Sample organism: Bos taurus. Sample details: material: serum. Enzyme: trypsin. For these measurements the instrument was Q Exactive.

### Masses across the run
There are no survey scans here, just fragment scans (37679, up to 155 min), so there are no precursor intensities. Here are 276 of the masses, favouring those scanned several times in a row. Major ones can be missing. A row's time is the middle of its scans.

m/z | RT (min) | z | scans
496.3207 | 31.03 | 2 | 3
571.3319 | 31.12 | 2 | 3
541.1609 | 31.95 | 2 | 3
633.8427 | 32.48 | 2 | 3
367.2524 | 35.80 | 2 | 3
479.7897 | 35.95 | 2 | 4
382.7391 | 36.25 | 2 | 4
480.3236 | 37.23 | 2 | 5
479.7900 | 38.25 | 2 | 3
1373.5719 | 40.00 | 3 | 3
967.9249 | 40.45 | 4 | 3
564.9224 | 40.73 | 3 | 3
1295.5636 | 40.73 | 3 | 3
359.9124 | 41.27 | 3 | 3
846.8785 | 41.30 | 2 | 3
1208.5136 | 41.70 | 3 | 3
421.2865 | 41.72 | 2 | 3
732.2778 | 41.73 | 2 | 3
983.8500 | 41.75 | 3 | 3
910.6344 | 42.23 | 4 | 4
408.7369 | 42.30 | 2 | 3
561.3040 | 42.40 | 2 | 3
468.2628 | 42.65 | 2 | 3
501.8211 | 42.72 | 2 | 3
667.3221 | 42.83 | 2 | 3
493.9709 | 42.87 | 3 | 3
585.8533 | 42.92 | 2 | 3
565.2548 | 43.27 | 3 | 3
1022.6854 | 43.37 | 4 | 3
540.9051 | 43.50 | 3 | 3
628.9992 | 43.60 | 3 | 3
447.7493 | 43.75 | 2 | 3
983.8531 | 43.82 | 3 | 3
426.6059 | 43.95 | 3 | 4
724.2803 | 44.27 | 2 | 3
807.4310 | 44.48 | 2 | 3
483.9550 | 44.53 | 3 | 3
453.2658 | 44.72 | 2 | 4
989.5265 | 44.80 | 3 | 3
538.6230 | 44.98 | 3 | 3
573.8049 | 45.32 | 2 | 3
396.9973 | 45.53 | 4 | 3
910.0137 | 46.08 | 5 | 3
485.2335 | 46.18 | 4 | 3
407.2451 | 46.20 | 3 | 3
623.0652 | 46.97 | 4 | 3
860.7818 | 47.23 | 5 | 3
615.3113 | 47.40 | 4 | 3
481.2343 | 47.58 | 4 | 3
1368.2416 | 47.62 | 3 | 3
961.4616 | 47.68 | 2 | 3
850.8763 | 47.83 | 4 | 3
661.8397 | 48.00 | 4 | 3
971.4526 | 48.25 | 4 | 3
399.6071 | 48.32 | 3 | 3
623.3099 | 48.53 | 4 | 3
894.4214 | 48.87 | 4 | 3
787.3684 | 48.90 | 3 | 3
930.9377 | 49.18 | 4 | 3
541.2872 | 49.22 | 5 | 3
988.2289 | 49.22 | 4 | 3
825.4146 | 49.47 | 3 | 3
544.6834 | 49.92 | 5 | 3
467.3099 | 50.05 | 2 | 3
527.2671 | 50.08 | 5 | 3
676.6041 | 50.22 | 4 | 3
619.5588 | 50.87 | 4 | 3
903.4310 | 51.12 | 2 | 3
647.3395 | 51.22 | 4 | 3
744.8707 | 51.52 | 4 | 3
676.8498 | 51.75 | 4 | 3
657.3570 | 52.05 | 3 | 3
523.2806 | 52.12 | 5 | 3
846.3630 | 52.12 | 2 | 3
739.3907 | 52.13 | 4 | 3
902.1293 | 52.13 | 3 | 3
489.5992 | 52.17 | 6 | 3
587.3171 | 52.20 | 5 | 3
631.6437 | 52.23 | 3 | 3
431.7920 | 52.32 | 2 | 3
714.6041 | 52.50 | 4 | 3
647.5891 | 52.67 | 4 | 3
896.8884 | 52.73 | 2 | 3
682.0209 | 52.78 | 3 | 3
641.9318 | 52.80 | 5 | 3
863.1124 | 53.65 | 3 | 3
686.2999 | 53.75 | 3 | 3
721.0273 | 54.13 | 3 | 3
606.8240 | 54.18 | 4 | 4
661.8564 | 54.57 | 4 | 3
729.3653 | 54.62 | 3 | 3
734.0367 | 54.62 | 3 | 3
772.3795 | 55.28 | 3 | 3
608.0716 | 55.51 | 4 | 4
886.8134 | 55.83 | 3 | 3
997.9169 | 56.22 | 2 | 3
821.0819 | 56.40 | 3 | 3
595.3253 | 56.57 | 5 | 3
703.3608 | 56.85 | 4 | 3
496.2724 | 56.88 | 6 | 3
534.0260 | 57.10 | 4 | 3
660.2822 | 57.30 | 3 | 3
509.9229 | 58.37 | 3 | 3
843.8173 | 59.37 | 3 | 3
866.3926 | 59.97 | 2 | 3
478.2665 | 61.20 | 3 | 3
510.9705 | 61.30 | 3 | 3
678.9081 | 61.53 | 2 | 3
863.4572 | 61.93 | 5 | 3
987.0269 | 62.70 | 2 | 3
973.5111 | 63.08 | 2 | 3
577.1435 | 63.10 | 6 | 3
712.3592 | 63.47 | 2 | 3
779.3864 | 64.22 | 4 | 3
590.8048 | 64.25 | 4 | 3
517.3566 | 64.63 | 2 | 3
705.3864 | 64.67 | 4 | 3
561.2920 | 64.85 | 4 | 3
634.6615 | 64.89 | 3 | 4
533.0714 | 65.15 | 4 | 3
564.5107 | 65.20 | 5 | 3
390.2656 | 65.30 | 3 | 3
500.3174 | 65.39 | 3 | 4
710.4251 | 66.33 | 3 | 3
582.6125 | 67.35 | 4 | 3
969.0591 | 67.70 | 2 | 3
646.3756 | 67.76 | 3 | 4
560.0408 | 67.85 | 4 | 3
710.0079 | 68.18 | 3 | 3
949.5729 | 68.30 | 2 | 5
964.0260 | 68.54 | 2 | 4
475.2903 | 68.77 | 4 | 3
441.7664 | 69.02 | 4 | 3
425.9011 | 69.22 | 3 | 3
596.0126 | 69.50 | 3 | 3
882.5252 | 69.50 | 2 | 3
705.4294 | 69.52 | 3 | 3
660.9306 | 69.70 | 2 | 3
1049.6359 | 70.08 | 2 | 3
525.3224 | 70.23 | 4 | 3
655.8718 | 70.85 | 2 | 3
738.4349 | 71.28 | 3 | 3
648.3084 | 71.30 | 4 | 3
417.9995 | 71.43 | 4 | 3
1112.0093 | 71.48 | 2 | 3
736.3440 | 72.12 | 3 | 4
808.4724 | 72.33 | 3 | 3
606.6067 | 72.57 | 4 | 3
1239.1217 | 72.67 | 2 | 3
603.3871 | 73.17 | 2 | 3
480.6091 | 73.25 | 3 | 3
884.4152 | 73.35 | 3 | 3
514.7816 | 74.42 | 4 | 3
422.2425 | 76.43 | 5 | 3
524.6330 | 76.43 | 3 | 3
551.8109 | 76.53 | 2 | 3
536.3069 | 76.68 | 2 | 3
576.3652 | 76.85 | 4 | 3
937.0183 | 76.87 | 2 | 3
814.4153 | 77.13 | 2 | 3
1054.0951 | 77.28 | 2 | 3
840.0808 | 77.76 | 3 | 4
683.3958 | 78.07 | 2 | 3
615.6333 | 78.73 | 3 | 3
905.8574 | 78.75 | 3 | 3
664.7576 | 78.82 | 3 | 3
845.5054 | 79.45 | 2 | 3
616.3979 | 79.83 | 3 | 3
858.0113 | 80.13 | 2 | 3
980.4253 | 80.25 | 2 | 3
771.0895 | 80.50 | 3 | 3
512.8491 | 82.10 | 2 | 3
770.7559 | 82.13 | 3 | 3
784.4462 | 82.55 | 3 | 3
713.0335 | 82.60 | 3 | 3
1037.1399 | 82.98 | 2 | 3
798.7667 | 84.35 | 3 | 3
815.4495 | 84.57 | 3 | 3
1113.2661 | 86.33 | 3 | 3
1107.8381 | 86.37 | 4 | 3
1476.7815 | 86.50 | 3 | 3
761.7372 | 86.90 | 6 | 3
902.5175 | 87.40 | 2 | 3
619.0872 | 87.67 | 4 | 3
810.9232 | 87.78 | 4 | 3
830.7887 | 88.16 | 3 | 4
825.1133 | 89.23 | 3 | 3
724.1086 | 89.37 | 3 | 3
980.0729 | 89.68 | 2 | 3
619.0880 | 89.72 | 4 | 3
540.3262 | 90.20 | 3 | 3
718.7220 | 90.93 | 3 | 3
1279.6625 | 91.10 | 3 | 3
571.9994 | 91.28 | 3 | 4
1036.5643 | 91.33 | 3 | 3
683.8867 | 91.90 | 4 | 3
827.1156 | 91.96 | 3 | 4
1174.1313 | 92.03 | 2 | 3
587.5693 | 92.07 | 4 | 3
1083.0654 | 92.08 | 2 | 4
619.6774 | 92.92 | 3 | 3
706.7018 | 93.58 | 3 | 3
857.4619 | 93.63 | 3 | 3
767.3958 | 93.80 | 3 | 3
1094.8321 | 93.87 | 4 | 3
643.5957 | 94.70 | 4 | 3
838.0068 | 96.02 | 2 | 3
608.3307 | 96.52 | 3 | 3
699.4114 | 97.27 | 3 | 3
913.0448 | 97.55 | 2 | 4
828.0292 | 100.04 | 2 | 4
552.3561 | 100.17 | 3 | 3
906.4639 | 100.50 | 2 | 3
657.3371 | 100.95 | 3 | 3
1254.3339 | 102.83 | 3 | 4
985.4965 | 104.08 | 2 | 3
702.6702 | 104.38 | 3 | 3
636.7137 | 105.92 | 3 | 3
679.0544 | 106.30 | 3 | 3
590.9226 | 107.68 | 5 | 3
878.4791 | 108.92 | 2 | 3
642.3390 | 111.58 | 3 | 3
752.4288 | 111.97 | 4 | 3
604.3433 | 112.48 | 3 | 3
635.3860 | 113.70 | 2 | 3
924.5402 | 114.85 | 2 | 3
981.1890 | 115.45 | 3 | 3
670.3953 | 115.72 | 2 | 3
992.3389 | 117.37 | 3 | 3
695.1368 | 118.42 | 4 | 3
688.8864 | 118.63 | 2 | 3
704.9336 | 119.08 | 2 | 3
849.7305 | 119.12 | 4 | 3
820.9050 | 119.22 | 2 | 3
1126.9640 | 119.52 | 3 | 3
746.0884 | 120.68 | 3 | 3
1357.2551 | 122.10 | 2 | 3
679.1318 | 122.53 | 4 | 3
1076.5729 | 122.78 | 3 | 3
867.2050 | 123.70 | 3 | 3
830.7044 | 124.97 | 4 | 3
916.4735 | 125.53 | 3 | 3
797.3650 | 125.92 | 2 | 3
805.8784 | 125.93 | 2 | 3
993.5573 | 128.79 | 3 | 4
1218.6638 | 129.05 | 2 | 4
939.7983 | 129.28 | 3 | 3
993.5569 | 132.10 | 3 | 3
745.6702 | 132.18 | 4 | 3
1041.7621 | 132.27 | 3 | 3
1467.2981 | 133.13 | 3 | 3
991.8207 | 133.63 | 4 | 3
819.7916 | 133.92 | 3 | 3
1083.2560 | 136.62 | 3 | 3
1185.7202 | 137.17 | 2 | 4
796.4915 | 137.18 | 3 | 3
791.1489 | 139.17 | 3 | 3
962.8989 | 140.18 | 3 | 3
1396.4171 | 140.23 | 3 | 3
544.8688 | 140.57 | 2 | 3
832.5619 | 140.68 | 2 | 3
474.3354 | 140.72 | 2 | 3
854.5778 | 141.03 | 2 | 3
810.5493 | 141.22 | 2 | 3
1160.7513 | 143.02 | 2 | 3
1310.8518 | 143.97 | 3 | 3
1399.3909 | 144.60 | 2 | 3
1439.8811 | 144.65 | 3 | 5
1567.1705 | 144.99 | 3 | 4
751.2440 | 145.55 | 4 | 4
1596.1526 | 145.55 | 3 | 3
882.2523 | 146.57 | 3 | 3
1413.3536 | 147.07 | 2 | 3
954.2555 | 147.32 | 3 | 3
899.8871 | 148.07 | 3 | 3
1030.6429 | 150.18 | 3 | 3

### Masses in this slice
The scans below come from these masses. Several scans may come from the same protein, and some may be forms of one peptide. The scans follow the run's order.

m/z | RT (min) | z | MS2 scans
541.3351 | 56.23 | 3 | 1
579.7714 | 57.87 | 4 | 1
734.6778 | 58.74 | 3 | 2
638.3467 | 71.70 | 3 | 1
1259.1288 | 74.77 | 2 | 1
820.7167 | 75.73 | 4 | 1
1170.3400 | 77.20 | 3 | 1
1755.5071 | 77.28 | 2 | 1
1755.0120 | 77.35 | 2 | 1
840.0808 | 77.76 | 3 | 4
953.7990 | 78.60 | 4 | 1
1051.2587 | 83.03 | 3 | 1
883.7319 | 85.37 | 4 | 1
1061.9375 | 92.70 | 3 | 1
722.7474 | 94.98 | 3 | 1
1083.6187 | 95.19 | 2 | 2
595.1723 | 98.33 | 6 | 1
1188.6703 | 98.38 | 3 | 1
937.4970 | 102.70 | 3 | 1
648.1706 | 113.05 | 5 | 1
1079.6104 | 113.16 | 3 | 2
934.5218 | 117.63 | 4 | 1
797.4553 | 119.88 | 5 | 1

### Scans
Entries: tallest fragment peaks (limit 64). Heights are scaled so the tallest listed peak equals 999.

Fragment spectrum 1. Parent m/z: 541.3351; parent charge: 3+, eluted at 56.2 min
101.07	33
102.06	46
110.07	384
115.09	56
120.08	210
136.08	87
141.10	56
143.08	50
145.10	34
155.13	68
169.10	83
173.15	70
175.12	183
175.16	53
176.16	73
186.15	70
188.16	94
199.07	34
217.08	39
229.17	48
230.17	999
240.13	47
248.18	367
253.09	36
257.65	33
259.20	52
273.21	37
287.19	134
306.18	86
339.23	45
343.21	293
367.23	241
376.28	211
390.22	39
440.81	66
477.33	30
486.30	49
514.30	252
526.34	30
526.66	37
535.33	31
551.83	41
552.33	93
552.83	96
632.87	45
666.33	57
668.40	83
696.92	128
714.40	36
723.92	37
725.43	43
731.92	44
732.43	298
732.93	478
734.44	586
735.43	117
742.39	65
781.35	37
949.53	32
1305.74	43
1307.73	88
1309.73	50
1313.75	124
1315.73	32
Sequence: [TMT6plex]-GPTQEFK[TMT6plex]K[TMT6plex] (90%)
From: Alpha-2-macroglobulin (A2M, Q7SIH1)
What each peak is: [(101.07, "immonium Q"), (102.06, "immonium E"), (120.08, "immonium F"), (230.17, "whole tag"), (259.20, "a1"), (287.19, "b1"), (376.28, "y1"), (440.81, "y3^2"), (535.33, "precursor-H2O^3"), (668.40, "y7^2"), (714.40, "a5"), (742.39, "b5")]

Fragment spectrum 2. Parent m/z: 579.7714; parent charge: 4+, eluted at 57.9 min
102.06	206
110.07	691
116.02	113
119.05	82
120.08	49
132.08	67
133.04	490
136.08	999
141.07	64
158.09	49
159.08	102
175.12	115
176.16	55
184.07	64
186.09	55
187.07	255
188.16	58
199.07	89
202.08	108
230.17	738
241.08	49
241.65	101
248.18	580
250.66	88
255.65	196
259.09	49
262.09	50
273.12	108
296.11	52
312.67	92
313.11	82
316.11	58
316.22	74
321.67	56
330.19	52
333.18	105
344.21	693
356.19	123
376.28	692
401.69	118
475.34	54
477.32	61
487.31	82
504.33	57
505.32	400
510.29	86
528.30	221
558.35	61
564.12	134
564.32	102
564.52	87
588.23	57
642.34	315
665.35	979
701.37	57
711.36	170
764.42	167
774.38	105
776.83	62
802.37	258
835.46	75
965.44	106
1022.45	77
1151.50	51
Sequence: [TMT6plex]-NPSNC[Carbamidomethyl]YGEESNAVC[Carbamidomethyl]EK[TMT6plex] (99%)
From: Alpha-2-macroglobulin (A2M, Q7SIH1)
What each peak is: [(102.06, "immonium E"), (133.04, "immonium C(cam)"), (136.08, "immonium Y"), (158.09, "int NA-CO"), (159.08, "int GE-CO"), (184.07, "int SN-H2O"), (186.09, "int NA"), (187.07, "int GE"), (202.08, "int SN"), (230.17, "whole tag"), (241.08, "int EE-H2O"), (259.09, "int EE"), (273.12, "int SNA"), (316.11, "int GEE"), (316.22, "a1"), (333.18, "y3^2"), (344.21, "b1"), (376.28, "y1"), (487.31, "y2-H2O"), (505.32, "y2"), (510.29, "b3-H2O"), (528.30, "b3"), (642.34, "b4"), (665.35, "y3"), (764.42, "y4"), (774.38, "a5"), (802.37, "b5"), (835.46, "y5"), (965.44, "b6"), (1022.45, "b7"), (1151.50, "b8")]

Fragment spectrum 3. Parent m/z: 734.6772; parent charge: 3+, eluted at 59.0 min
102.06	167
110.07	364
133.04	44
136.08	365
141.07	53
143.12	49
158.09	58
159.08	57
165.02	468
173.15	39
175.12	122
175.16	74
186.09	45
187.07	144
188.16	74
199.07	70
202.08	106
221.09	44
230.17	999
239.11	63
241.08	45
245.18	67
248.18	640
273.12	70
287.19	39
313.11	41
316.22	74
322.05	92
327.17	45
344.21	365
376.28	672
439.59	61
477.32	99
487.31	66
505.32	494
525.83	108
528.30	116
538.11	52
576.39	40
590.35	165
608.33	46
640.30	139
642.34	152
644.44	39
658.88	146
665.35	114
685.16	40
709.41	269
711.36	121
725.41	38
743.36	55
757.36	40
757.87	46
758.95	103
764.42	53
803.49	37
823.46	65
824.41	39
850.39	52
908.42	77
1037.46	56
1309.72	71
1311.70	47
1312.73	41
Compared with scan 2, the neutral mass is about 114.05 Da lighter. Shared peaks include that scan's b1, b3, b4, y1 and y2. Moved by the same mass: scan 2's b7 to 908.42 (b6 here).
Sequence: [TMT6plex]-NPSNCYGEESNAVCEK[TMT6plex] (80%)
From: Alpha-2-macroglobulin (A2M, Q7SIH1), if the peptide is right
What each peak is: [(102.06, "immonium E"), (136.08, "immonium Y"), (230.17, "whole tag"), (273.12, "int SNA"), (316.22, "a1"), (344.21, "b1"), (376.28, "y1"), (487.31, "y2-H2O"), (505.32, "y2"), (528.30, "b3"), (608.33, "y3"), (642.34, "b4"), (908.42, "b6")]

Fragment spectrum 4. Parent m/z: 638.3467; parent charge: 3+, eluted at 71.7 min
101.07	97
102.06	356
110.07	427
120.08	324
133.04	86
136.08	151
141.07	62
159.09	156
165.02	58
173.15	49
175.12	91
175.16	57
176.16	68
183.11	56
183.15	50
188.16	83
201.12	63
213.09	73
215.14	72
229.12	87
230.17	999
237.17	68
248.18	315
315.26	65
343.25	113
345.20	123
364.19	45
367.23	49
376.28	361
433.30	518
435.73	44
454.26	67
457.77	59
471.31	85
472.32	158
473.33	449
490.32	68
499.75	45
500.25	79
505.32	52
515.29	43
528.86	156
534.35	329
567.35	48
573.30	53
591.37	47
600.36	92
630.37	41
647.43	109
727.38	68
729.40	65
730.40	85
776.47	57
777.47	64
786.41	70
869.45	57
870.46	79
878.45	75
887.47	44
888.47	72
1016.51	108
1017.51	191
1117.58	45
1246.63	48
Sequence: [TMT6plex]-IQEEGTEVELTGK[TMT6plex] plus a sodium ion in place of a proton (+21.982 Da), site not determined (90%)
From: Alpha-2-macroglobulin (A2M, Q7SIH1)
What each peak is: [(101.07, "immonium Q"), (102.06, "immonium E"), (230.17, "whole tag"), (315.26, "a1"), (343.25, "b1"), (376.28, "y1"), (433.30, "y2"), (471.31, "b2"), (534.35, "y3"), (600.36, "b3"), (647.43, "y4"), (729.40, "b4"), (786.41, "b5"), (869.45, "b6-H2O"), (887.47, "b6"), (1016.51, "b7")]

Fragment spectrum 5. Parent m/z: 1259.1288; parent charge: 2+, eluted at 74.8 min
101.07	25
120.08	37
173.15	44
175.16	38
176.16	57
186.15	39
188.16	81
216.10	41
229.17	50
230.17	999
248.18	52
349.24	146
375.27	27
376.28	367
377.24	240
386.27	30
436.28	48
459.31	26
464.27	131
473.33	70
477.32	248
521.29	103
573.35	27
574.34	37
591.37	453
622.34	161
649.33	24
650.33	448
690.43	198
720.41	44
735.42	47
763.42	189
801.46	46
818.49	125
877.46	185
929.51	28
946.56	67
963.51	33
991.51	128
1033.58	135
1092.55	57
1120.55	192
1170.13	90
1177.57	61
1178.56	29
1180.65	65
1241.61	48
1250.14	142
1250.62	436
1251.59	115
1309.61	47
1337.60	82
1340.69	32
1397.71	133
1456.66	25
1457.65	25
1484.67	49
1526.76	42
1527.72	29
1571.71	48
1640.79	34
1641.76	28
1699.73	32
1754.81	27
Sequence: [TMT6plex]-FSGELNNEGC[Carbamidomethyl]FSQQVNTK[TMT6plex] (99%)
From: Alpha-2-macroglobulin (A2M, Q7SIH1)
What each peak is: [(101.07, "immonium Q"), (120.08, "immonium F"), (216.10, "int SQ"), (230.17, "whole tag"), (349.24, "a1"), (376.28, "y1"), (377.24, "b1"), (436.28, "a2"), (459.31, "y2-H2O"), (464.27, "b2"), (477.32, "y2"), (521.29, "b3"), (573.35, "y3-H2O"), (574.34, "y3-NH3"), (591.37, "y3"), (622.34, "a4"), (650.33, "b4"), (690.43, "y4"), (735.42, "a5"), (763.42, "b5"), (801.46, "y5-NH3"), (818.49, "y5"), (877.46, "b6"), (946.56, "y6"), (963.51, "a7"), (991.51, "b7"), (1033.58, "y7"), (1092.55, "a8"), (1120.55, "b8"), (1177.57, "b9"), (1180.65, "y8"), (1250.62, "precursor-NH3^2"), (1309.61, "a10"), (1337.60, "b10"), (1340.69, "y9"), (1397.71, "y10"), (1484.67, "b11"), (1526.76, "y11"), (1571.71, "b12"), (1640.79, "y12")]

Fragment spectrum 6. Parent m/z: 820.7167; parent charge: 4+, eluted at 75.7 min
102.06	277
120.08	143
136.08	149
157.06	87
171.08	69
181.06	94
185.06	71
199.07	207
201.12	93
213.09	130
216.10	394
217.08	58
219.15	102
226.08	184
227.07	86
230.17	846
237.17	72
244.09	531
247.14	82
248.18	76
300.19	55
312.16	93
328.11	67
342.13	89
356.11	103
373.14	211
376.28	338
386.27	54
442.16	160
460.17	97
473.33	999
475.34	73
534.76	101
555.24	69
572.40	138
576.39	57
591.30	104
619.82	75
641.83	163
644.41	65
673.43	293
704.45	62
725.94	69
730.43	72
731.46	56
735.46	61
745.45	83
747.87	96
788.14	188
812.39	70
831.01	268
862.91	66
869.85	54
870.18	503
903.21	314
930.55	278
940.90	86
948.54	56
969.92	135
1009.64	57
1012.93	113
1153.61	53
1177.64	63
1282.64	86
Sequence: NEESLVFVQTDK[TMT6plex]PIYK[TMT6plex]PEQTVK[TMT6plex] (99%)
From: Alpha-2-macroglobulin (A2M, Q7SIH1)
What each peak is: [(102.06, "immonium E"), (120.08, "immonium F"), (136.08, "immonium Y"), (199.07, "int ES-H2O"), (201.12, "int SL"), (216.10, "a2"), (217.08, "int ES"), (219.15, "int VF-CO"), (226.08, "b2-H2O"), (227.07, "b2-NH3"), (230.17, "whole tag"), (244.09, "b2"), (247.14, "int VF"), (300.19, "int SLV"), (356.11, "b3-NH3"), (373.14, "b3"), (376.28, "y1"), (442.16, "b4-H2O"), (460.17, "b4"), (475.34, "y2"), (555.24, "b5-H2O"), (576.39, "y3"), (644.41, "y7^2"), (673.43, "y11^3"), (704.45, "y4"), (725.94, "y8^2"), (731.46, "int K[TMT6plex]PIY"), (745.45, "y13^3"), (788.14, "y14^3"), (831.01, "y10^2"), (870.18, "y16^3"), (903.21, "y17^3"), (930.55, "y6"), (940.90, "y18^3"), (969.92, "y19^3"), (1009.64, "y11^2"), (1012.93, "y20^3")]

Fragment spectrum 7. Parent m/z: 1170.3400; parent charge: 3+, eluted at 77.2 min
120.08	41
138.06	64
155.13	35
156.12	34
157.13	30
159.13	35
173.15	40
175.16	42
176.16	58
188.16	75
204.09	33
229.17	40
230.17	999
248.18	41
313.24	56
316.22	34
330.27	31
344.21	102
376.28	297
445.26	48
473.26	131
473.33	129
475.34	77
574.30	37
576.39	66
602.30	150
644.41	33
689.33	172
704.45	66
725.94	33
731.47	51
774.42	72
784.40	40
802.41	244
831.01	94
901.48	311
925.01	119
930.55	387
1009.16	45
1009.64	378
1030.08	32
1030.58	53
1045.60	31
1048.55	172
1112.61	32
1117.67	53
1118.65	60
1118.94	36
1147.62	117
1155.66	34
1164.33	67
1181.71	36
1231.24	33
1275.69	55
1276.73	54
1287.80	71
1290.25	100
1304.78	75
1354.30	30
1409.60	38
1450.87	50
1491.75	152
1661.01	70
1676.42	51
Relative to scan 6, the neutral mass is about 229.16 Da heavier. The peaks in common include that scan's y2, y3, y4, y6, y7^2, y8^2, y10^2 and y11^2. Moved by the same mass: scan 6's b2 to 473.26, b3 to 602.30, b4 to 689.33.
Sequence: [TMT6plex]-NEESLVFVQTDK[TMT6plex]PIYK[TMT6plex]PEQTVK[TMT6plex] (99%)
From: Alpha-2-macroglobulin (A2M, Q7SIH1)
What each peak is: [(120.08, "immonium F"), (230.17, "whole tag"), (316.22, "a1"), (344.21, "b1"), (376.28, "y1"), (445.26, "a2"), (473.26, "b2"), (475.34, "y2"), (574.30, "a3"), (576.39, "y3"), (602.30, "b3"), (644.41, "y7^2"), (689.33, "b4"), (704.45, "y4"), (725.94, "y8^2"), (731.47, "int K[TMT6plex]PIY"), (774.42, "a5"), (784.40, "b5-H2O"), (802.41, "b5"), (831.01, "y10^2"), (901.48, "b6"), (925.01, "b12^2"), (930.55, "y6"), (1009.64, "y11^2"), (1030.08, "b14^2"), (1030.58, "b14^2 isotope"), (1048.55, "b7"), (1117.67, "y13^2"), (1147.62, "b8"), (1164.33, "precursor-H2O^3"), (1181.71, "y14^2"), (1231.24, "y15^2"), (1275.69, "b9"), (1287.80, "y7"), (1290.25, "b16^2"), (1304.78, "y16^2"), (1354.30, "y17^2"), (1450.87, "y8"), (1491.75, "b11"), (1661.01, "y10")]

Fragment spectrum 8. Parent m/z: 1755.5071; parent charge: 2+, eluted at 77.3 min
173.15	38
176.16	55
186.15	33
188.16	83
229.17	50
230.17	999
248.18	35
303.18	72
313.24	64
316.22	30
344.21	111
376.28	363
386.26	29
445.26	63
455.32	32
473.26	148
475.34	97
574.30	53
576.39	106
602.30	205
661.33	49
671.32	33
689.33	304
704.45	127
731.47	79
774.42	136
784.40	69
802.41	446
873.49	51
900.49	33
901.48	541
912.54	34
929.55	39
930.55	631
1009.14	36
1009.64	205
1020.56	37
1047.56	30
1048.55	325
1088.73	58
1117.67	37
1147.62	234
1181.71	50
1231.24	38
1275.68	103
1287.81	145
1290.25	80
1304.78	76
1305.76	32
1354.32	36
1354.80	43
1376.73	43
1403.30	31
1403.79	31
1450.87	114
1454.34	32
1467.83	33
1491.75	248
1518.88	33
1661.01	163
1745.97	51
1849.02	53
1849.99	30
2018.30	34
Sequence: [TMT6plex]-NEESLVFVQTDK[TMT6plex]PIYK[TMT6plex]PEQTVK[TMT6plex] via the M+1 peak (99%)
From: Alpha-2-macroglobulin (A2M, Q7SIH1)
What each peak is: [(230.17, "whole tag"), (316.22, "a1"), (344.21, "b1"), (376.28, "y1"), (445.26, "a2"), (455.32, "int K[TMT6plex]P"), (473.26, "b2"), (475.34, "y2"), (574.30, "a3"), (576.39, "y3"), (602.30, "b3"), (661.33, "a4"), (671.32, "b4-H2O"), (689.33, "b4"), (704.45, "y4"), (731.47, "int K[TMT6plex]PIY"), (774.42, "a5"), (784.40, "b5-H2O"), (802.41, "b5"), (873.49, "a6"), (901.48, "b6"), (912.54, "y6-H2O"), (930.55, "y6"), (1009.64, "y11^2"), (1020.56, "a7"), (1048.55, "b7"), (1117.67, "y13^2"), (1147.62, "b8"), (1181.71, "y14^2"), (1231.24, "y15^2"), (1275.68, "b9"), (1287.81, "y7"), (1290.25, "b16^2"), (1304.78, "y16^2"), (1354.32, "y17^2"), (1376.73, "b10"), (1450.87, "y8"), (1491.75, "b11"), (1518.88, "y20^2"), (1661.01, "y10"), (1849.02, "b12")]

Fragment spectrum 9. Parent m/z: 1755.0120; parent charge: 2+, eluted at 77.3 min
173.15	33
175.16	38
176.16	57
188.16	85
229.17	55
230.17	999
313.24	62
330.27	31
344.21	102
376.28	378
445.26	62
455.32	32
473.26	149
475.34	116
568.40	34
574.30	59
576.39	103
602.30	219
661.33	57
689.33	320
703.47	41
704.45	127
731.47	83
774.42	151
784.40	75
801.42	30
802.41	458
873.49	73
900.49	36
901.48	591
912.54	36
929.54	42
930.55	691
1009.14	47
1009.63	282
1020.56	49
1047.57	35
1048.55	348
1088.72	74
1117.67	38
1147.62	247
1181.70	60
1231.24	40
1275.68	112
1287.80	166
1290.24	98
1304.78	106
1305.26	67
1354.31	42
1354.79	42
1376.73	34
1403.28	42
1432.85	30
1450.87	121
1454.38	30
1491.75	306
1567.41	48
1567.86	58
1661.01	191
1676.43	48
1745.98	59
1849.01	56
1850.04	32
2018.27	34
Same neutral mass as scan 7, at another charge and at about the same time. The peaks in common include scan 7's y8, y10, y11^2, y13^2, y14^2, y15^2, y16^2 and y17^2.
Sequence: [TMT6plex]-NEESLVFVQTDK[TMT6plex]PIYK[TMT6plex]PEQTVK[TMT6plex] (99%)
From: Alpha-2-macroglobulin (A2M, Q7SIH1)
What each peak is: [(230.17, "whole tag"), (344.21, "b1"), (376.28, "y1"), (445.26, "a2"), (455.32, "int K[TMT6plex]P"), (473.26, "b2"), (475.34, "y2"), (568.40, "int K[TMT6plex]PI"), (574.30, "a3"), (576.39, "y3"), (602.30, "b3"), (661.33, "a4"), (689.33, "b4"), (704.45, "y4"), (731.47, "int K[TMT6plex]PIY"), (774.42, "a5"), (784.40, "b5-H2O"), (802.41, "b5"), (873.49, "a6"), (901.48, "b6"), (912.54, "y6-H2O"), (930.55, "y6"), (1009.63, "y11^2"), (1020.56, "a7"), (1048.55, "b7"), (1117.67, "y13^2"), (1147.62, "b8"), (1181.70, "y14^2"), (1231.24, "y15^2"), (1275.68, "b9"), (1287.80, "y7"), (1290.24, "b16^2"), (1304.78, "y16^2"), (1354.31, "y17^2"), (1376.73, "b10"), (1403.28, "b18^2"), (1432.85, "y8-H2O"), (1450.87, "y8"), (1454.38, "y19^2"), (1491.75, "b11"), (1661.01, "y10"), (1849.01, "b12"), (2018.27, "y11")]

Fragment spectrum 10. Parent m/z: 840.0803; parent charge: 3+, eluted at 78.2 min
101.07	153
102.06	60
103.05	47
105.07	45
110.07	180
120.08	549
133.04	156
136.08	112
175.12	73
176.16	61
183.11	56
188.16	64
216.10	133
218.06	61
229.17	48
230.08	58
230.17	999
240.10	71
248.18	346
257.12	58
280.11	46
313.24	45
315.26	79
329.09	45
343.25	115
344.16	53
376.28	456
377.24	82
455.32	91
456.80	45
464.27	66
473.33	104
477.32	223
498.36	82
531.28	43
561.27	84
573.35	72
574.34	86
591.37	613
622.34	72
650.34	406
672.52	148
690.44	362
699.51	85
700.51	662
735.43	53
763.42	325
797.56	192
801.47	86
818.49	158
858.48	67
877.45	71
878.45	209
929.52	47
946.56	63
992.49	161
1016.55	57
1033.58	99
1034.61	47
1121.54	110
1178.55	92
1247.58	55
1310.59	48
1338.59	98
Against scan 5, the neutral mass is about 0.98 Da heavier. The peaks in common include that scan's b5, y1, y2, y3, y4, y5, y6 and y7. Shifted by that mass: that scan's b6 to 878.45, b7 to 992.49, b8 to 1121.54, b9 to 1178.55, b10 to 1338.59.
Sequence: [TMT6plex]-FSGELN[Deamidated]NEGC[Carbamidomethyl]FSQQVNTK[TMT6plex] (90%); else [TMT6plex]-FSGELNN[Deamidated]EGC[Carbamidomethyl]FSQQVNTK[TMT6plex] (5%)
From: Alpha-2-macroglobulin (A2M, Q7SIH1)
What each peak is, taking the likeliest candidate: [(101.07, "immonium Q"), (102.06, "immonium E"), (120.08, "immonium F"), (133.04, "immonium C(cam)"), (216.10, "int SQ"), (218.06, "int GC[Carbamidomethyl]"), (230.08, "int N[Deamidated]N"), (230.17, "whole tag"), (257.12, "int QQ"), (344.16, "int SQQ"), (376.28, "y1"), (377.24, "b1"), (464.27, "b2"), (477.32, "y2"), (573.35, "y3-H2O"), (574.34, "y3-NH3"), (591.37, "y3"), (622.34, "a4"), (650.34, "b4"), (690.44, "y4"), (763.42, "b5"), (801.47, "y5-NH3"), (818.49, "y5"), (878.45, "b6"), (929.52, "y6-NH3"), (946.56, "y6"), (992.49, "b7"), (1016.55, "y7-NH3"), (1033.58, "y7"), (1121.54, "b8"), (1178.55, "b9"), (1310.59, "a10"), (1338.59, "b10")]

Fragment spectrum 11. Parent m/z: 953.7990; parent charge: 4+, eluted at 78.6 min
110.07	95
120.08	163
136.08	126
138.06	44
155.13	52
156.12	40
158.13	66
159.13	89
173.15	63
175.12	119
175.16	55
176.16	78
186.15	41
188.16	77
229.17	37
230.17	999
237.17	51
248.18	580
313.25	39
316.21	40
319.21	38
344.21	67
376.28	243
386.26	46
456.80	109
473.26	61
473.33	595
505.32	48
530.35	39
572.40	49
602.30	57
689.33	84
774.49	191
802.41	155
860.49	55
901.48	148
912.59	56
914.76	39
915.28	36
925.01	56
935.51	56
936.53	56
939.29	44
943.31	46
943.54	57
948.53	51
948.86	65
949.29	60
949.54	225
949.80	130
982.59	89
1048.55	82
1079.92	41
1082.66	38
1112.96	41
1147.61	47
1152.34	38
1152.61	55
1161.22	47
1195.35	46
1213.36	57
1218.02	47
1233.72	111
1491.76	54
Against scan 9, this peptide measures about 303.16 Da heavier. Shared peaks include that scan's b2, b3, b4, b5, b6, b7, b8 and b11. Shifted by that mass, divided by the ion's charge: that scan's y6 to 1233.72 (y8 here), y11^2 to 1161.22 (y13^2 here).
Sequence: [TMT6plex]-NEESLVFVQTDK[TMT6plex]PIYK[TMT6plex]PEQTVK[TMT6plex]FR (99%)
From: Alpha-2-macroglobulin (A2M, Q7SIH1)
What each peak is: [(120.08, "immonium F"), (136.08, "immonium Y"), (175.12, "y1"), (230.17, "whole tag"), (344.21, "b1"), (473.26, "b2"), (602.30, "b3"), (689.33, "b4"), (774.49, "y13^3"), (802.41, "b5"), (860.49, "b16^3"), (901.48, "b6"), (925.01, "b12^2"), (949.29, "precursor-H2O^4"), (949.54, "precursor-NH3^4"), (949.80, "precursor-NH3^4 isotope"), (982.59, "y12^2"), (1048.55, "b7"), (1147.61, "b8"), (1161.22, "y13^2"), (1213.36, "b23^3"), (1233.72, "y8"), (1491.76, "b11")]

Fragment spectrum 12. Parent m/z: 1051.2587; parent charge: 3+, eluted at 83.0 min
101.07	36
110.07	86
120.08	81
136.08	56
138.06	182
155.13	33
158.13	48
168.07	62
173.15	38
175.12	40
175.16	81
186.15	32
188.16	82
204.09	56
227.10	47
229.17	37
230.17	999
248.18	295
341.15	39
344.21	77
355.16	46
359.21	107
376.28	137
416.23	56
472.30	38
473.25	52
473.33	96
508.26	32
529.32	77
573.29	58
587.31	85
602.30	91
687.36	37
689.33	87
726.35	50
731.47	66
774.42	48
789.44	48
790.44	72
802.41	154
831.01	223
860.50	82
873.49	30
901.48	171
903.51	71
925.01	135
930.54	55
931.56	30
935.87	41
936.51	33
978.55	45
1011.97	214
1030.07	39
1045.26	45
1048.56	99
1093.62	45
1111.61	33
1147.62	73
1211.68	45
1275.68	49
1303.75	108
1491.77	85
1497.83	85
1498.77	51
Against scan 7, this peptide measures about 357.24 Da lighter. Recurring here: scan 7's b5, b6, b7, b8, b9, b11, b12^2 and b14^2. Moved by the same mass, divided by the ion's charge: scan 7's b16^2 to 1111.61 (b15^2 here), y6 to 573.29 (y5 here), y7 to 930.54 (y6 here), y8 to 1093.62 (y7 here), y10 to 1303.75 (y9 here).
Sequence: [TMT6plex]-NEESLVFVQTDK[TMT6plex]PIYK[TMT6plex]PEQTV (99%)
From: Alpha-2-macroglobulin (A2M, Q7SIH1)
What each peak is: [(101.07, "immonium Q"), (120.08, "immonium F"), (136.08, "immonium Y"), (230.17, "whole tag"), (344.21, "b1"), (355.16, "int PEQ"), (473.25, "b2"), (573.29, "y5"), (602.30, "b3"), (689.33, "b4"), (731.47, "int K[TMT6plex]PIY"), (774.42, "a5"), (802.41, "b5"), (831.01, "y10^2"), (873.49, "a6"), (901.48, "b6"), (925.01, "b12^2"), (930.54, "y6"), (1030.07, "b14^2"), (1045.26, "precursor-H2O^3"), (1048.56, "b7"), (1093.62, "y7"), (1111.61, "b15^2"), (1147.62, "b8"), (1275.68, "b9"), (1303.75, "y9"), (1491.77, "b11")]

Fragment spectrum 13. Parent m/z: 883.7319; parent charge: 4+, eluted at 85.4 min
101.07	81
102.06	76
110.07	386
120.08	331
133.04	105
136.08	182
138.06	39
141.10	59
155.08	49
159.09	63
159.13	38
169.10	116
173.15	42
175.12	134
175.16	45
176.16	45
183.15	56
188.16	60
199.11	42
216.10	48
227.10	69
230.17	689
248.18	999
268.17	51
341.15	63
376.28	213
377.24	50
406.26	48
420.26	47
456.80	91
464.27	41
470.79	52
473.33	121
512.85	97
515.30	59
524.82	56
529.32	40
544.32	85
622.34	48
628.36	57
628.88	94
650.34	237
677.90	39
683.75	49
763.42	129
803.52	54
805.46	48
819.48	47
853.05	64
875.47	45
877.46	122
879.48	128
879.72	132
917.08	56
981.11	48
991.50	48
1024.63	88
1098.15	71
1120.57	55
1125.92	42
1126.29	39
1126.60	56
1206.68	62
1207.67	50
Relative to scan 5, the neutral mass is about 1014.66 Da heavier. The peaks in common include that scan's b1, b2, b4, b5, b6 and b7.
Sequence: [TMT6plex]-FSGELNNEGC[Carbamidomethyl]FSQQVNTK[TMT6plex]IFQLK[TMT6plex]R (99%)
From: Alpha-2-macroglobulin (A2M, Q7SIH1)
What each peak is: [(101.07, "immonium Q"), (102.06, "immonium E"), (120.08, "immonium F"), (133.04, "immonium C(cam)"), (175.12, "y1"), (230.17, "whole tag"), (377.24, "b1"), (464.27, "b2"), (622.34, "a4"), (650.34, "b4"), (763.42, "b5"), (803.52, "y9^2"), (853.05, "y10^2"), (877.46, "b6"), (879.48, "precursor-NH3^4"), (879.72, "precursor-NH3^4 isotope"), (917.08, "y11^2"), (981.11, "y12^2"), (991.50, "b7"), (1024.63, "y13^2"), (1098.15, "y14^2"), (1206.68, "y16^2")]

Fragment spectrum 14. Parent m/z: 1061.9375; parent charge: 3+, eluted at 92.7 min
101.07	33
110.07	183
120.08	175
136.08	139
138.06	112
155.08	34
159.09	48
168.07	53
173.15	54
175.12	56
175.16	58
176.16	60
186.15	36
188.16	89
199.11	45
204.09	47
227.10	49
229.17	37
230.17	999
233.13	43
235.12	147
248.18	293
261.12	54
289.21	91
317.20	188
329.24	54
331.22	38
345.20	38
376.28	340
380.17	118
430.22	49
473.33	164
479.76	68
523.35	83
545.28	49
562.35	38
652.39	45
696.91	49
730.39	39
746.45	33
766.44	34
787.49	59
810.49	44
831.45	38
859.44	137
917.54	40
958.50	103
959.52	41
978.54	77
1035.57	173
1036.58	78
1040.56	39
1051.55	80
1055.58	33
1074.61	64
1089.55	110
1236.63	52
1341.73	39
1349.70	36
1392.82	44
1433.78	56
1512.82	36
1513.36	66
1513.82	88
Sequence: [TMT6plex]-SPTSQEVMFLTIQVK[TMT6plex]GPTQEFK[TMT6plex] via the M+1 peak (99%)
From: Alpha-2-macroglobulin (A2M, Q7SIH1)
What each peak is: [(101.07, "immonium Q"), (120.08, "immonium F"), (230.17, "whole tag"), (289.21, "a1"), (317.20, "b1"), (376.28, "y1"), (523.35, "y2"), (652.39, "y3"), (696.91, "y8^2"), (730.39, "b5"), (746.45, "y9^2"), (810.49, "y10^2"), (859.44, "b6"), (917.54, "y12^2"), (958.50, "b7"), (978.54, "y6"), (1035.57, "y7"), (1055.58, "precursor-H2O^3"), (1074.61, "b15^2"), (1089.55, "b8"), (1236.63, "b9"), (1349.70, "b10"), (1392.82, "y8"), (1433.78, "y21^2")]

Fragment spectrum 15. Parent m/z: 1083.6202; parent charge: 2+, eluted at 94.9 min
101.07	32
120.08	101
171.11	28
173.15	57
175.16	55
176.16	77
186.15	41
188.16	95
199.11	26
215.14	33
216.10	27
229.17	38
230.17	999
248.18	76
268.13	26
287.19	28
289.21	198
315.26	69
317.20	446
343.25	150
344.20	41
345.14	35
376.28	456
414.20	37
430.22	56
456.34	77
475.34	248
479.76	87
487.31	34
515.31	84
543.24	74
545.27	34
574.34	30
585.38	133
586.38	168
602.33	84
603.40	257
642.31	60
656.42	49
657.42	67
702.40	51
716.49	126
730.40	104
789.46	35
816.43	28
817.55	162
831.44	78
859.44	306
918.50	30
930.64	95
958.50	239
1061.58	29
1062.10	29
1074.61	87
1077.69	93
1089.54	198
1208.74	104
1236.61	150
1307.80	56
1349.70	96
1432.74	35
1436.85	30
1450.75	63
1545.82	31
Sequence: [TMT6plex]-SPTSQEVMFLTIQVK[TMT6plex] (99%)
From: Alpha-2-macroglobulin (A2M, Q7SIH1)
What each peak is: [(101.07, "immonium Q"), (120.08, "immonium F"), (171.11, "int PT-CO"), (199.11, "int PT"), (215.14, "int LT"), (216.10, "int SQ"), (230.17, "whole tag"), (289.21, "a1"), (317.20, "b1"), (345.14, "int SQE"), (376.28, "y1"), (414.20, "int PTSQ"), (475.34, "y2"), (487.31, "a3"), (515.31, "b3"), (543.24, "int PTSQE"), (574.34, "a4"), (602.33, "b4"), (603.40, "y3"), (642.31, "int PTSQEV"), (702.40, "a5"), (716.49, "y4"), (730.40, "b5"), (831.44, "a6"), (859.44, "b6"), (958.50, "b7"), (1074.61, "precursor-H2O^2"), (1077.69, "y7"), (1089.54, "b8"), (1208.74, "y8"), (1236.61, "b9"), (1307.80, "y9"), (1349.70, "b10"), (1432.74, "b11-H2O"), (1436.85, "y10"), (1450.75, "b11"), (1545.82, "b12-H2O")]

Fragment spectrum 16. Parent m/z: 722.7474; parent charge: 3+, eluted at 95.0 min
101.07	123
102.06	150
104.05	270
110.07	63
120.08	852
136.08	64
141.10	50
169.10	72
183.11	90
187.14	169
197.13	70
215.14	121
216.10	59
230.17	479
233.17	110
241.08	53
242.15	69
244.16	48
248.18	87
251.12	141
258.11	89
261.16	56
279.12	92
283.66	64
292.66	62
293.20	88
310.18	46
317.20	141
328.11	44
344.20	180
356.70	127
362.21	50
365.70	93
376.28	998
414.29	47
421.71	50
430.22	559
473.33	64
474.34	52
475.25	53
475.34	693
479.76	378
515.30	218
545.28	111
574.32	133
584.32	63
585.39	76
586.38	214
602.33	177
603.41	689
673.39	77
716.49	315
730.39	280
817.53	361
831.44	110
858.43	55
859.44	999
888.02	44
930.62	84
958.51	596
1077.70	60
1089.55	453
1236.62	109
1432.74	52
Same neutral mass as scan 15, in a different charge state and at about the same time. Recurring here: scan 15's b7, b8, b9, y1, y2, y3, y4 and y7.
Sequence: [TMT6plex]-SPTSQEVMFLTIQVK[TMT6plex] (99%)
From: Alpha-2-macroglobulin (A2M, Q7SIH1)
What each peak is: [(101.07, "immonium Q"), (102.06, "immonium E"), (104.05, "immonium M"), (120.08, "immonium F"), (187.14, "int LT-CO"), (197.13, "int LT-H2O"), (215.14, "int LT"), (216.10, "int SQ"), (230.17, "whole tag"), (233.17, "int FL-CO"), (242.15, "int IQ"), (251.12, "int MF-CO"), (258.11, "int QE"), (261.16, "int FL"), (279.12, "int MF"), (317.20, "b1"), (344.20, "int FLT-H2O"), (362.21, "int FLT"), (376.28, "y1"), (475.34, "y2"), (515.30, "b3"), (584.32, "b4-H2O"), (585.39, "y3-H2O"), (586.38, "y3-NH3"), (602.33, "b4"), (603.41, "y3"), (716.49, "y4"), (730.39, "b5"), (817.53, "y5"), (831.44, "a6"), (859.44, "b6"), (930.62, "y6"), (958.51, "b7"), (1077.70, "y7"), (1089.55, "b8"), (1236.62, "b9"), (1432.74, "b11-H2O")]

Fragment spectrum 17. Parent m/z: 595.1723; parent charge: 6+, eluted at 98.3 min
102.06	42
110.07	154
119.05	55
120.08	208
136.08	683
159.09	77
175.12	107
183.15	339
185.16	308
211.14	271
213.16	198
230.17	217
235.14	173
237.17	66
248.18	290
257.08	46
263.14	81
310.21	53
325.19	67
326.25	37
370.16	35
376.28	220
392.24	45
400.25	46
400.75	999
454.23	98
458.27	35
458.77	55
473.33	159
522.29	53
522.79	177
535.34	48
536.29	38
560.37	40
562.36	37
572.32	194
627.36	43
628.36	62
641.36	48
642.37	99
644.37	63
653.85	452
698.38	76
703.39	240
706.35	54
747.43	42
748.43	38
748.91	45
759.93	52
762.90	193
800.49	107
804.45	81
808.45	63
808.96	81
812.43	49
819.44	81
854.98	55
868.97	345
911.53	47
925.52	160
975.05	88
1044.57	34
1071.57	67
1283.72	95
Sequence: [TMT6plex]-IVLLDESFHPLNELVPLVYVEDPK[TMT6plex]GNR via the M+2 peak (99%)
From: Alpha-2-macroglobulin (A2M, Q7SIH1)
What each peak is: [(102.06, "immonium E"), (110.07, "immonium H"), (120.08, "immonium F"), (136.08, "immonium Y"), (175.12, "y1"), (183.15, "int PL-CO"), (185.16, "int VL-CO"), (211.14, "int PL"), (213.16, "int VL"), (230.17, "whole tag"), (235.14, "int VY-CO"), (263.14, "int VY"), (310.21, "int LVP"), (325.19, "int PLN"), (326.25, "int VLL"), (392.24, "y5-NH3^2"), (400.75, "y5^2"), (454.23, "int PLNE"), (458.27, "y6^2"), (458.77, "y6^2 isotope"), (522.79, "y7^2"), (572.32, "y8^2"), (627.36, "int DPK[TMT6plex]G"), (642.37, "b9^2"), (653.85, "y9^2"), (703.39, "y10^2"), (747.43, "b11^2"), (759.93, "y11^2"), (800.49, "y5"), (804.45, "b12^2"), (808.45, "y12^2"), (808.96, "y12^2 isotope"), (868.97, "b13^2"), (925.52, "b14^2"), (975.05, "b15^2"), (1044.57, "y7"), (1283.72, "b9")]

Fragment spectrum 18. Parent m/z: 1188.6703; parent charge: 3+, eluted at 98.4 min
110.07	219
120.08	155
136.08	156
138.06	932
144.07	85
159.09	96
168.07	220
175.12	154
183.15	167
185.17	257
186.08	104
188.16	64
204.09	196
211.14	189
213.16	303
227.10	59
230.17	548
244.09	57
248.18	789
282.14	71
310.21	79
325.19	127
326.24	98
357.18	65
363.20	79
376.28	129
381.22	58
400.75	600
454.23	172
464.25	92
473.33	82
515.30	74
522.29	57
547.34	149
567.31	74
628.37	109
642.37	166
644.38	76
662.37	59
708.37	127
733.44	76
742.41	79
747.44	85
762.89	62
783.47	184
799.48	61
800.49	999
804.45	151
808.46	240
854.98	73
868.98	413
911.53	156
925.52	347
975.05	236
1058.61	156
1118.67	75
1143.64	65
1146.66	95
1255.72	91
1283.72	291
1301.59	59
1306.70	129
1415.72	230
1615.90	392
Sequence: [TMT6plex]-IVLLDESFHPLNELVPLVYVEDPK[TMT6plex]GNR (90%)
From: Alpha-2-macroglobulin (A2M, Q7SIH1)
What each peak is: [(110.07, "immonium H"), (120.08, "immonium F"), (136.08, "immonium Y"), (175.12, "y1"), (183.15, "int PL-CO"), (185.17, "int VL-CO"), (211.14, "int PL"), (213.16, "int VL"), (230.17, "whole tag"), (244.09, "int NE"), (310.21, "int LVP"), (325.19, "int PLN"), (326.24, "int VLL"), (357.18, "int LNE"), (400.75, "y5^2"), (454.23, "int PLNE"), (567.31, "int PLNEL"), (642.37, "b9^2"), (747.44, "b11^2"), (783.47, "y5-NH3"), (800.49, "y5"), (804.45, "b12^2"), (808.46, "y12^2"), (868.98, "b13^2"), (925.52, "b14^2"), (975.05, "b15^2"), (1118.67, "a8"), (1143.64, "y8"), (1146.66, "b8"), (1255.72, "a9"), (1283.72, "b9"), (1306.70, "y9"), (1615.90, "y12")]

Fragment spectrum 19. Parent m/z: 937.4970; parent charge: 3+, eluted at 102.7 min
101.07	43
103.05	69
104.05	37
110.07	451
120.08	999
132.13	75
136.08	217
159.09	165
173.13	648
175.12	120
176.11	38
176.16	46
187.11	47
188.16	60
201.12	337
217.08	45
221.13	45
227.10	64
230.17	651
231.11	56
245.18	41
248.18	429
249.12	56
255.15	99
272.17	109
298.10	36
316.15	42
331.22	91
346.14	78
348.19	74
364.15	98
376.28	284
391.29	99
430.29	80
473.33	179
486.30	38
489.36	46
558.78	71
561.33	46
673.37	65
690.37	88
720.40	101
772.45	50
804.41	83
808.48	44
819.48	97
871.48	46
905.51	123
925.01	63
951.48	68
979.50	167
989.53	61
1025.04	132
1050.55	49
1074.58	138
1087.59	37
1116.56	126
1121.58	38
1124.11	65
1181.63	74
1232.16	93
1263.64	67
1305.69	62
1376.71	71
Sequence: SLFTDVVAEK[TMT6plex]DLFHC[Carbamidomethyl]VSFTLPR (99%)
From: Alpha-2-macroglobulin (A2M, Q7SIH1)
What each peak is: [(110.07, "immonium H"), (120.08, "immonium F"), (173.13, "a2"), (175.12, "y1"), (187.11, "int VS"), (201.12, "b2"), (217.08, "int TD"), (221.13, "int FT-CO"), (230.17, "whole tag"), (231.11, "int FT-H2O"), (249.12, "int FT"), (255.15, "y2-NH3"), (272.17, "y2"), (298.10, "int HC[Carbamidomethyl]"), (316.15, "int TDV"), (346.14, "int FTD-H2O"), (348.19, "b3"), (364.15, "int FTD"), (486.30, "y4"), (558.78, "y9^2"), (673.37, "int AEK[TMT6plex]D"), (720.40, "y6"), (819.48, "y7"), (925.01, "y13^2"), (979.50, "y8"), (989.53, "y14^2"), (1025.04, "y15^2"), (1074.58, "y16^2"), (1116.56, "y9"), (1124.11, "y17^2"), (1181.63, "y18^2"), (1232.16, "y19^2"), (1263.64, "y10"), (1305.69, "y20^2"), (1376.71, "y11")]

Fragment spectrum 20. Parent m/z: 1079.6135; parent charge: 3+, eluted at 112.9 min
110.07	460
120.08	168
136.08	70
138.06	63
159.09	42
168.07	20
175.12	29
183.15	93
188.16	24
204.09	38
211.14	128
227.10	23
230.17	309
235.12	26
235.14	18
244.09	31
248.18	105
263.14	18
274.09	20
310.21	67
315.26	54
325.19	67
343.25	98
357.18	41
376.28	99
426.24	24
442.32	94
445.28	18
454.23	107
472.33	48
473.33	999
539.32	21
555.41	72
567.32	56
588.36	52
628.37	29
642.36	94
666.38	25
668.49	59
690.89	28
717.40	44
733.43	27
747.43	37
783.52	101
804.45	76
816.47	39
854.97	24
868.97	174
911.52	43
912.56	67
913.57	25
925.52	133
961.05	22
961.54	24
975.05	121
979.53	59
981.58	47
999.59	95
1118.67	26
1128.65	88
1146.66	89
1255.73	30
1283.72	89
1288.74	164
Relative to scan 18, this peptide measures about 327.17 Da lighter. The peaks in common include that scan's b8, b9, b9^2, b11^2, b12^2, b13^2, b14^2 and b15^2. Moved by the same mass: scan 18's y5 to 473.33 (y2 here), y8 to 816.47 (y5 here), y9 to 979.53 (y6 here), y12 to 1288.74 (y9 here).
Sequence: [TMT6plex]-IVLLDESFHPLNELVPLVYVEDPK[TMT6plex] (99%)
From: Alpha-2-macroglobulin (A2M, Q7SIH1)
What each peak is: [(110.07, "immonium H"), (120.08, "immonium F"), (136.08, "immonium Y"), (183.15, "int PL-CO"), (211.14, "int PL"), (230.17, "whole tag"), (235.12, "int HP"), (235.14, "int VY-CO"), (244.09, "int NE"), (263.14, "int VY"), (310.21, "int LVP"), (315.26, "a1"), (325.19, "int PLN"), (343.25, "b1"), (357.18, "int LNE"), (376.28, "y1"), (442.32, "b2"), (454.23, "int PLNE"), (473.33, "y2"), (555.41, "b3"), (567.32, "int PLNEL"), (588.36, "y3"), (642.36, "b9^2"), (666.38, "int PLNELV"), (668.49, "b4"), (690.89, "b10^2"), (717.40, "y4"), (747.43, "b11^2"), (783.52, "b5"), (804.45, "b12^2"), (816.47, "y5"), (868.97, "b13^2"), (912.56, "b6"), (925.52, "b14^2"), (975.05, "b15^2"), (979.53, "y6"), (981.58, "b7-H2O"), (999.59, "b7"), (1118.67, "a8"), (1128.65, "b8-H2O"), (1146.66, "b8"), (1255.73, "a9"), (1283.72, "b9"), (1288.74, "y9")]

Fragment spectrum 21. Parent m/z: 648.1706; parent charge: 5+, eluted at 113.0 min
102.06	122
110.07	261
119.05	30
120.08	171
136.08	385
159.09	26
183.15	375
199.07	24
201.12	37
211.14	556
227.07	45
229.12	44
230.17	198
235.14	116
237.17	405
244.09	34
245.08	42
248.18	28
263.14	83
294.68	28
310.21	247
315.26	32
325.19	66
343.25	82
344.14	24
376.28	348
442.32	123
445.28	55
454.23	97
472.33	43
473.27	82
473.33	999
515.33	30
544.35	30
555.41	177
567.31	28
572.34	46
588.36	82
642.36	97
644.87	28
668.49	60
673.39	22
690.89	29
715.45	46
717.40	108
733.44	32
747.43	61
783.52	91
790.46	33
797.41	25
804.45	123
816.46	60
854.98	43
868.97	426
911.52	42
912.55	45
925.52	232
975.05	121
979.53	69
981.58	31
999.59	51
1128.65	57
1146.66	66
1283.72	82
The same neutral mass as scan 20, in a different charge state and at about the same time. Shared peaks include that scan's b14^2, b15^2, y1, y2, y3, y4, y5 and y6.
Sequence: [TMT6plex]-IVLLDESFHPLNELVPLVYVEDPK[TMT6plex] (99%)
From: Alpha-2-macroglobulin (A2M, Q7SIH1)
What each peak is: [(102.06, "immonium E"), (110.07, "immonium H"), (120.08, "immonium F"), (136.08, "immonium Y"), (183.15, "int PL-CO"), (201.12, "int LD-CO"), (211.14, "int PL"), (227.07, "int DE-H2O"), (229.12, "int LD"), (230.17, "whole tag"), (235.14, "int VY-CO"), (237.17, "y2^2"), (244.09, "int NE"), (245.08, "int DE"), (263.14, "int VY"), (294.68, "y3^2"), (310.21, "int LVP"), (315.26, "a1"), (325.19, "int PLN"), (343.25, "b1"), (344.14, "int VED"), (376.28, "y1"), (442.32, "b2"), (454.23, "int PLNE"), (473.27, "int PLVY"), (473.33, "y2"), (555.41, "b3"), (567.31, "int PLNEL"), (572.34, "int PLVYV"), (588.36, "y3"), (642.36, "b9^2"), (644.87, "y9^2"), (668.49, "b4"), (690.89, "b10^2"), (717.40, "y4"), (747.43, "b11^2"), (783.52, "b5"), (804.45, "b12^2"), (816.46, "y5"), (868.97, "b13^2"), (912.55, "b6"), (925.52, "b14^2"), (975.05, "b15^2"), (979.53, "y6"), (981.58, "b7-H2O"), (999.59, "b7"), (1128.65, "b8-H2O"), (1146.66, "b8"), (1283.72, "b9")]

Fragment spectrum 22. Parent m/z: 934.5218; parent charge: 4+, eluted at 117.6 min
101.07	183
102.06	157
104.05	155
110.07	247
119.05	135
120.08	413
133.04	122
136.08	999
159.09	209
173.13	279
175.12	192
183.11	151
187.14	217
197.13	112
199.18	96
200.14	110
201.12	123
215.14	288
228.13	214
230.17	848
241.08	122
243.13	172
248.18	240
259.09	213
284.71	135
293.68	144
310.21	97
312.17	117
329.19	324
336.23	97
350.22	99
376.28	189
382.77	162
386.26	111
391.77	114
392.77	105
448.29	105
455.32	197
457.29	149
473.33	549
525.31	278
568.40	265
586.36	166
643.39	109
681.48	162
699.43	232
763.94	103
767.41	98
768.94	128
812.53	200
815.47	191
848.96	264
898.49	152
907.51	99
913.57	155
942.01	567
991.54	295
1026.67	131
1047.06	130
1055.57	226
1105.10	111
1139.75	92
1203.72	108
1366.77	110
Sequence: MPK[TMT6plex]IITILEEEVQVSVC[Carbamidomethyl]GLYTYGK[TMT6plex]PVPGR (99%)
From: Alpha-2-macroglobulin (A2M, Q7SIH1)
What each peak is: [(101.07, "immonium Q"), (102.06, "immonium E"), (104.05, "immonium M"), (133.04, "immonium C(cam)"), (136.08, "immonium Y"), (175.12, "y1"), (187.14, "int IT-CO"), (197.13, "int PV"), (200.14, "int VQ-CO"), (215.14, "int IT"), (228.13, "int VQ"), (230.17, "whole tag"), (241.08, "int EE-H2O"), (243.13, "int LE"), (259.09, "int EE"), (293.68, "b3^2"), (312.17, "y3-NH3"), (329.19, "y3"), (350.22, "b4^2"), (455.32, "int PK[TMT6plex]"), (457.29, "b6^2"), (525.31, "y5"), (568.40, "int PK[TMT6plex]I"), (586.36, "b3"), (681.48, "int PK[TMT6plex]II"), (763.94, "b11^2"), (768.94, "y12^2"), (812.53, "b5"), (848.96, "y13^2"), (898.49, "y14^2"), (913.57, "b6"), (942.01, "y15^2"), (991.54, "y16^2"), (1026.67, "b7"), (1047.06, "y17-NH3^2"), (1055.57, "y17^2"), (1105.10, "y18^2"), (1139.75, "b8"), (1203.72, "y9"), (1366.77, "y10")]

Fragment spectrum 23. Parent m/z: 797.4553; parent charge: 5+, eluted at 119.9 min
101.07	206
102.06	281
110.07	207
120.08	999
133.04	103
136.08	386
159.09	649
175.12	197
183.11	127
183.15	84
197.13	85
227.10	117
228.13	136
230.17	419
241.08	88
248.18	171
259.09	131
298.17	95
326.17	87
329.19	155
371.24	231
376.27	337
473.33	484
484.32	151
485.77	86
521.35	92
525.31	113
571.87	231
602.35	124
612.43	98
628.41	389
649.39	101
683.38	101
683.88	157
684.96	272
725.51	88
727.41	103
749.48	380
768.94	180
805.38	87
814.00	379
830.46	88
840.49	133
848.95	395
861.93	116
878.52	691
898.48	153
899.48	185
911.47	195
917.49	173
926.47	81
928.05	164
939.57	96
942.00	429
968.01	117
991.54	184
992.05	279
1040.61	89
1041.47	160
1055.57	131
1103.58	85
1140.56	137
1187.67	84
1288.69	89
Sequence: [TMT6plex]-M[Oxidation]PK[TMT6plex]IITILEEEVQVSVC[Carbamidomethyl]GLYTYGK[TMT6plex]PVPGR via the M+3 peak (50%); else [TMT6plex]-MPK[TMT6plex]IITILEEEVQVSVC[Carbamidomethyl]GLYTYGK[TMT6plex]P[Oxidation]VPGR via the M+3 peak (25%); else [TMT6plex]-MPK[TMT6plex]IITILEEEVQVSVC[Carbamidomethyl]GLYTYGK[TMT6plex]PVP[Oxidation]GR via the M+3 peak (10%)
From: Alpha-2-macroglobulin (A2M, Q7SIH1)
What each peak is, taking the likeliest candidate: [(101.07, "immonium Q"), (102.06, "immonium E"), (133.04, "immonium C(cam)"), (136.08, "immonium Y"), (175.12, "y1"), (230.17, "whole tag"), (329.19, "y3"), (525.31, "y5"), (602.35, "y9^2"), (683.88, "y10^2"), (768.94, "y12^2"), (848.95, "y13^2"), (898.48, "y14^2"), (942.00, "y15^2"), (991.54, "y16^2"), (992.05, "y16^2 isotope"), (1040.61, "b14-H2O^2"), (1055.57, "y17^2")]

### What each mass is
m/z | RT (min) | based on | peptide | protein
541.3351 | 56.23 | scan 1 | [TMT6plex]-GPTQEFK[TMT6plex]K[TMT6plex] | A2M
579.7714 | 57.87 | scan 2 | [TMT6plex]-NPSNC[Carbamidomethyl]YGEESNAVC[Carbamidomethyl]EK[TMT6plex] | A2M
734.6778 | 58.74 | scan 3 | [TMT6plex]-NPSNCYGEESNAVCEK[TMT6plex] (uncertain) | A2M, if the peptide is right
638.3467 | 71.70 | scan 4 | [TMT6plex]-IQEEGTEVELTGK[TMT6plex] with a sodium ion in place of a proton (+21.982 Da); the site is not settled | A2M
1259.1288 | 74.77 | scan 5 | [TMT6plex]-FSGELNNEGC[Carbamidomethyl]FSQQVNTK[TMT6plex] | A2M
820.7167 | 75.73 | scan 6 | NEESLVFVQTDK[TMT6plex]PIYK[TMT6plex]PEQTVK[TMT6plex] | A2M
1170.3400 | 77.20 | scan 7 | [TMT6plex]-NEESLVFVQTDK[TMT6plex]PIYK[TMT6plex]PEQTVK[TMT6plex] | A2M
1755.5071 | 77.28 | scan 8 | [TMT6plex]-NEESLVFVQTDK[TMT6plex]PIYK[TMT6plex]PEQTVK[TMT6plex] via the M+1 peak | A2M
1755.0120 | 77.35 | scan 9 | [TMT6plex]-NEESLVFVQTDK[TMT6plex]PIYK[TMT6plex]PEQTVK[TMT6plex] | A2M
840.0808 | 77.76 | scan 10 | [TMT6plex]-FSGELN[Deamidated]NEGC[Carbamidomethyl]FSQQVNTK[TMT6plex] (site uncertain) | A2M
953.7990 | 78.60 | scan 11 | [TMT6plex]-NEESLVFVQTDK[TMT6plex]PIYK[TMT6plex]PEQTVK[TMT6plex]FR | A2M
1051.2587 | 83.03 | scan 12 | [TMT6plex]-NEESLVFVQTDK[TMT6plex]PIYK[TMT6plex]PEQTV | A2M
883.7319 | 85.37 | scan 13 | [TMT6plex]-FSGELNNEGC[Carbamidomethyl]FSQQVNTK[TMT6plex]IFQLK[TMT6plex]R | A2M
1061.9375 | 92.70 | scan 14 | [TMT6plex]-SPTSQEVMFLTIQVK[TMT6plex]GPTQEFK[TMT6plex] via the M+1 peak | A2M
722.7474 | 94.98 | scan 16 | [TMT6plex]-SPTSQEVMFLTIQVK[TMT6plex] | A2M
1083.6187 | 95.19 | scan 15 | [TMT6plex]-SPTSQEVMFLTIQVK[TMT6plex] | A2M
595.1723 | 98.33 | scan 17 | [TMT6plex]-IVLLDESFHPLNELVPLVYVEDPK[TMT6plex]GNR via the M+2 peak | A2M
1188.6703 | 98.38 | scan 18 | [TMT6plex]-IVLLDESFHPLNELVPLVYVEDPK[TMT6plex]GNR | A2M
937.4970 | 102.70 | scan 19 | SLFTDVVAEK[TMT6plex]DLFHC[Carbamidomethyl]VSFTLPR | A2M
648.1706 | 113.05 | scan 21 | [TMT6plex]-IVLLDESFHPLNELVPLVYVEDPK[TMT6plex] | A2M
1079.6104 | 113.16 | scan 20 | [TMT6plex]-IVLLDESFHPLNELVPLVYVEDPK[TMT6plex] | A2M
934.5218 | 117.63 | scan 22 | MPK[TMT6plex]IITILEEEVQVSVC[Carbamidomethyl]GLYTYGK[TMT6plex]PVPGR | A2M
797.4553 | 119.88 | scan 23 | [TMT6plex]-M[Oxidation]PK[TMT6plex]IITILEEEVQVSVC[Carbamidomethyl]GLYTYGK[TMT6plex]PVPGR via the M+3 peak (site uncertain) | A2M

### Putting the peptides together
- Scans 1, 2, 4, 5, 6, 7, 8, 9, 10, 11, 12, 13, 14, 15, 16, 17, 18, 19, 20, 21, 22 and 23: 14 peptides of Alpha-2-macroglobulin (A2M, Q7SIH1). These scans cover residues 72-116, 124-174, 235-263, 274-313 and 326-338 of its 1510 residues. Scan 3 may belong here too.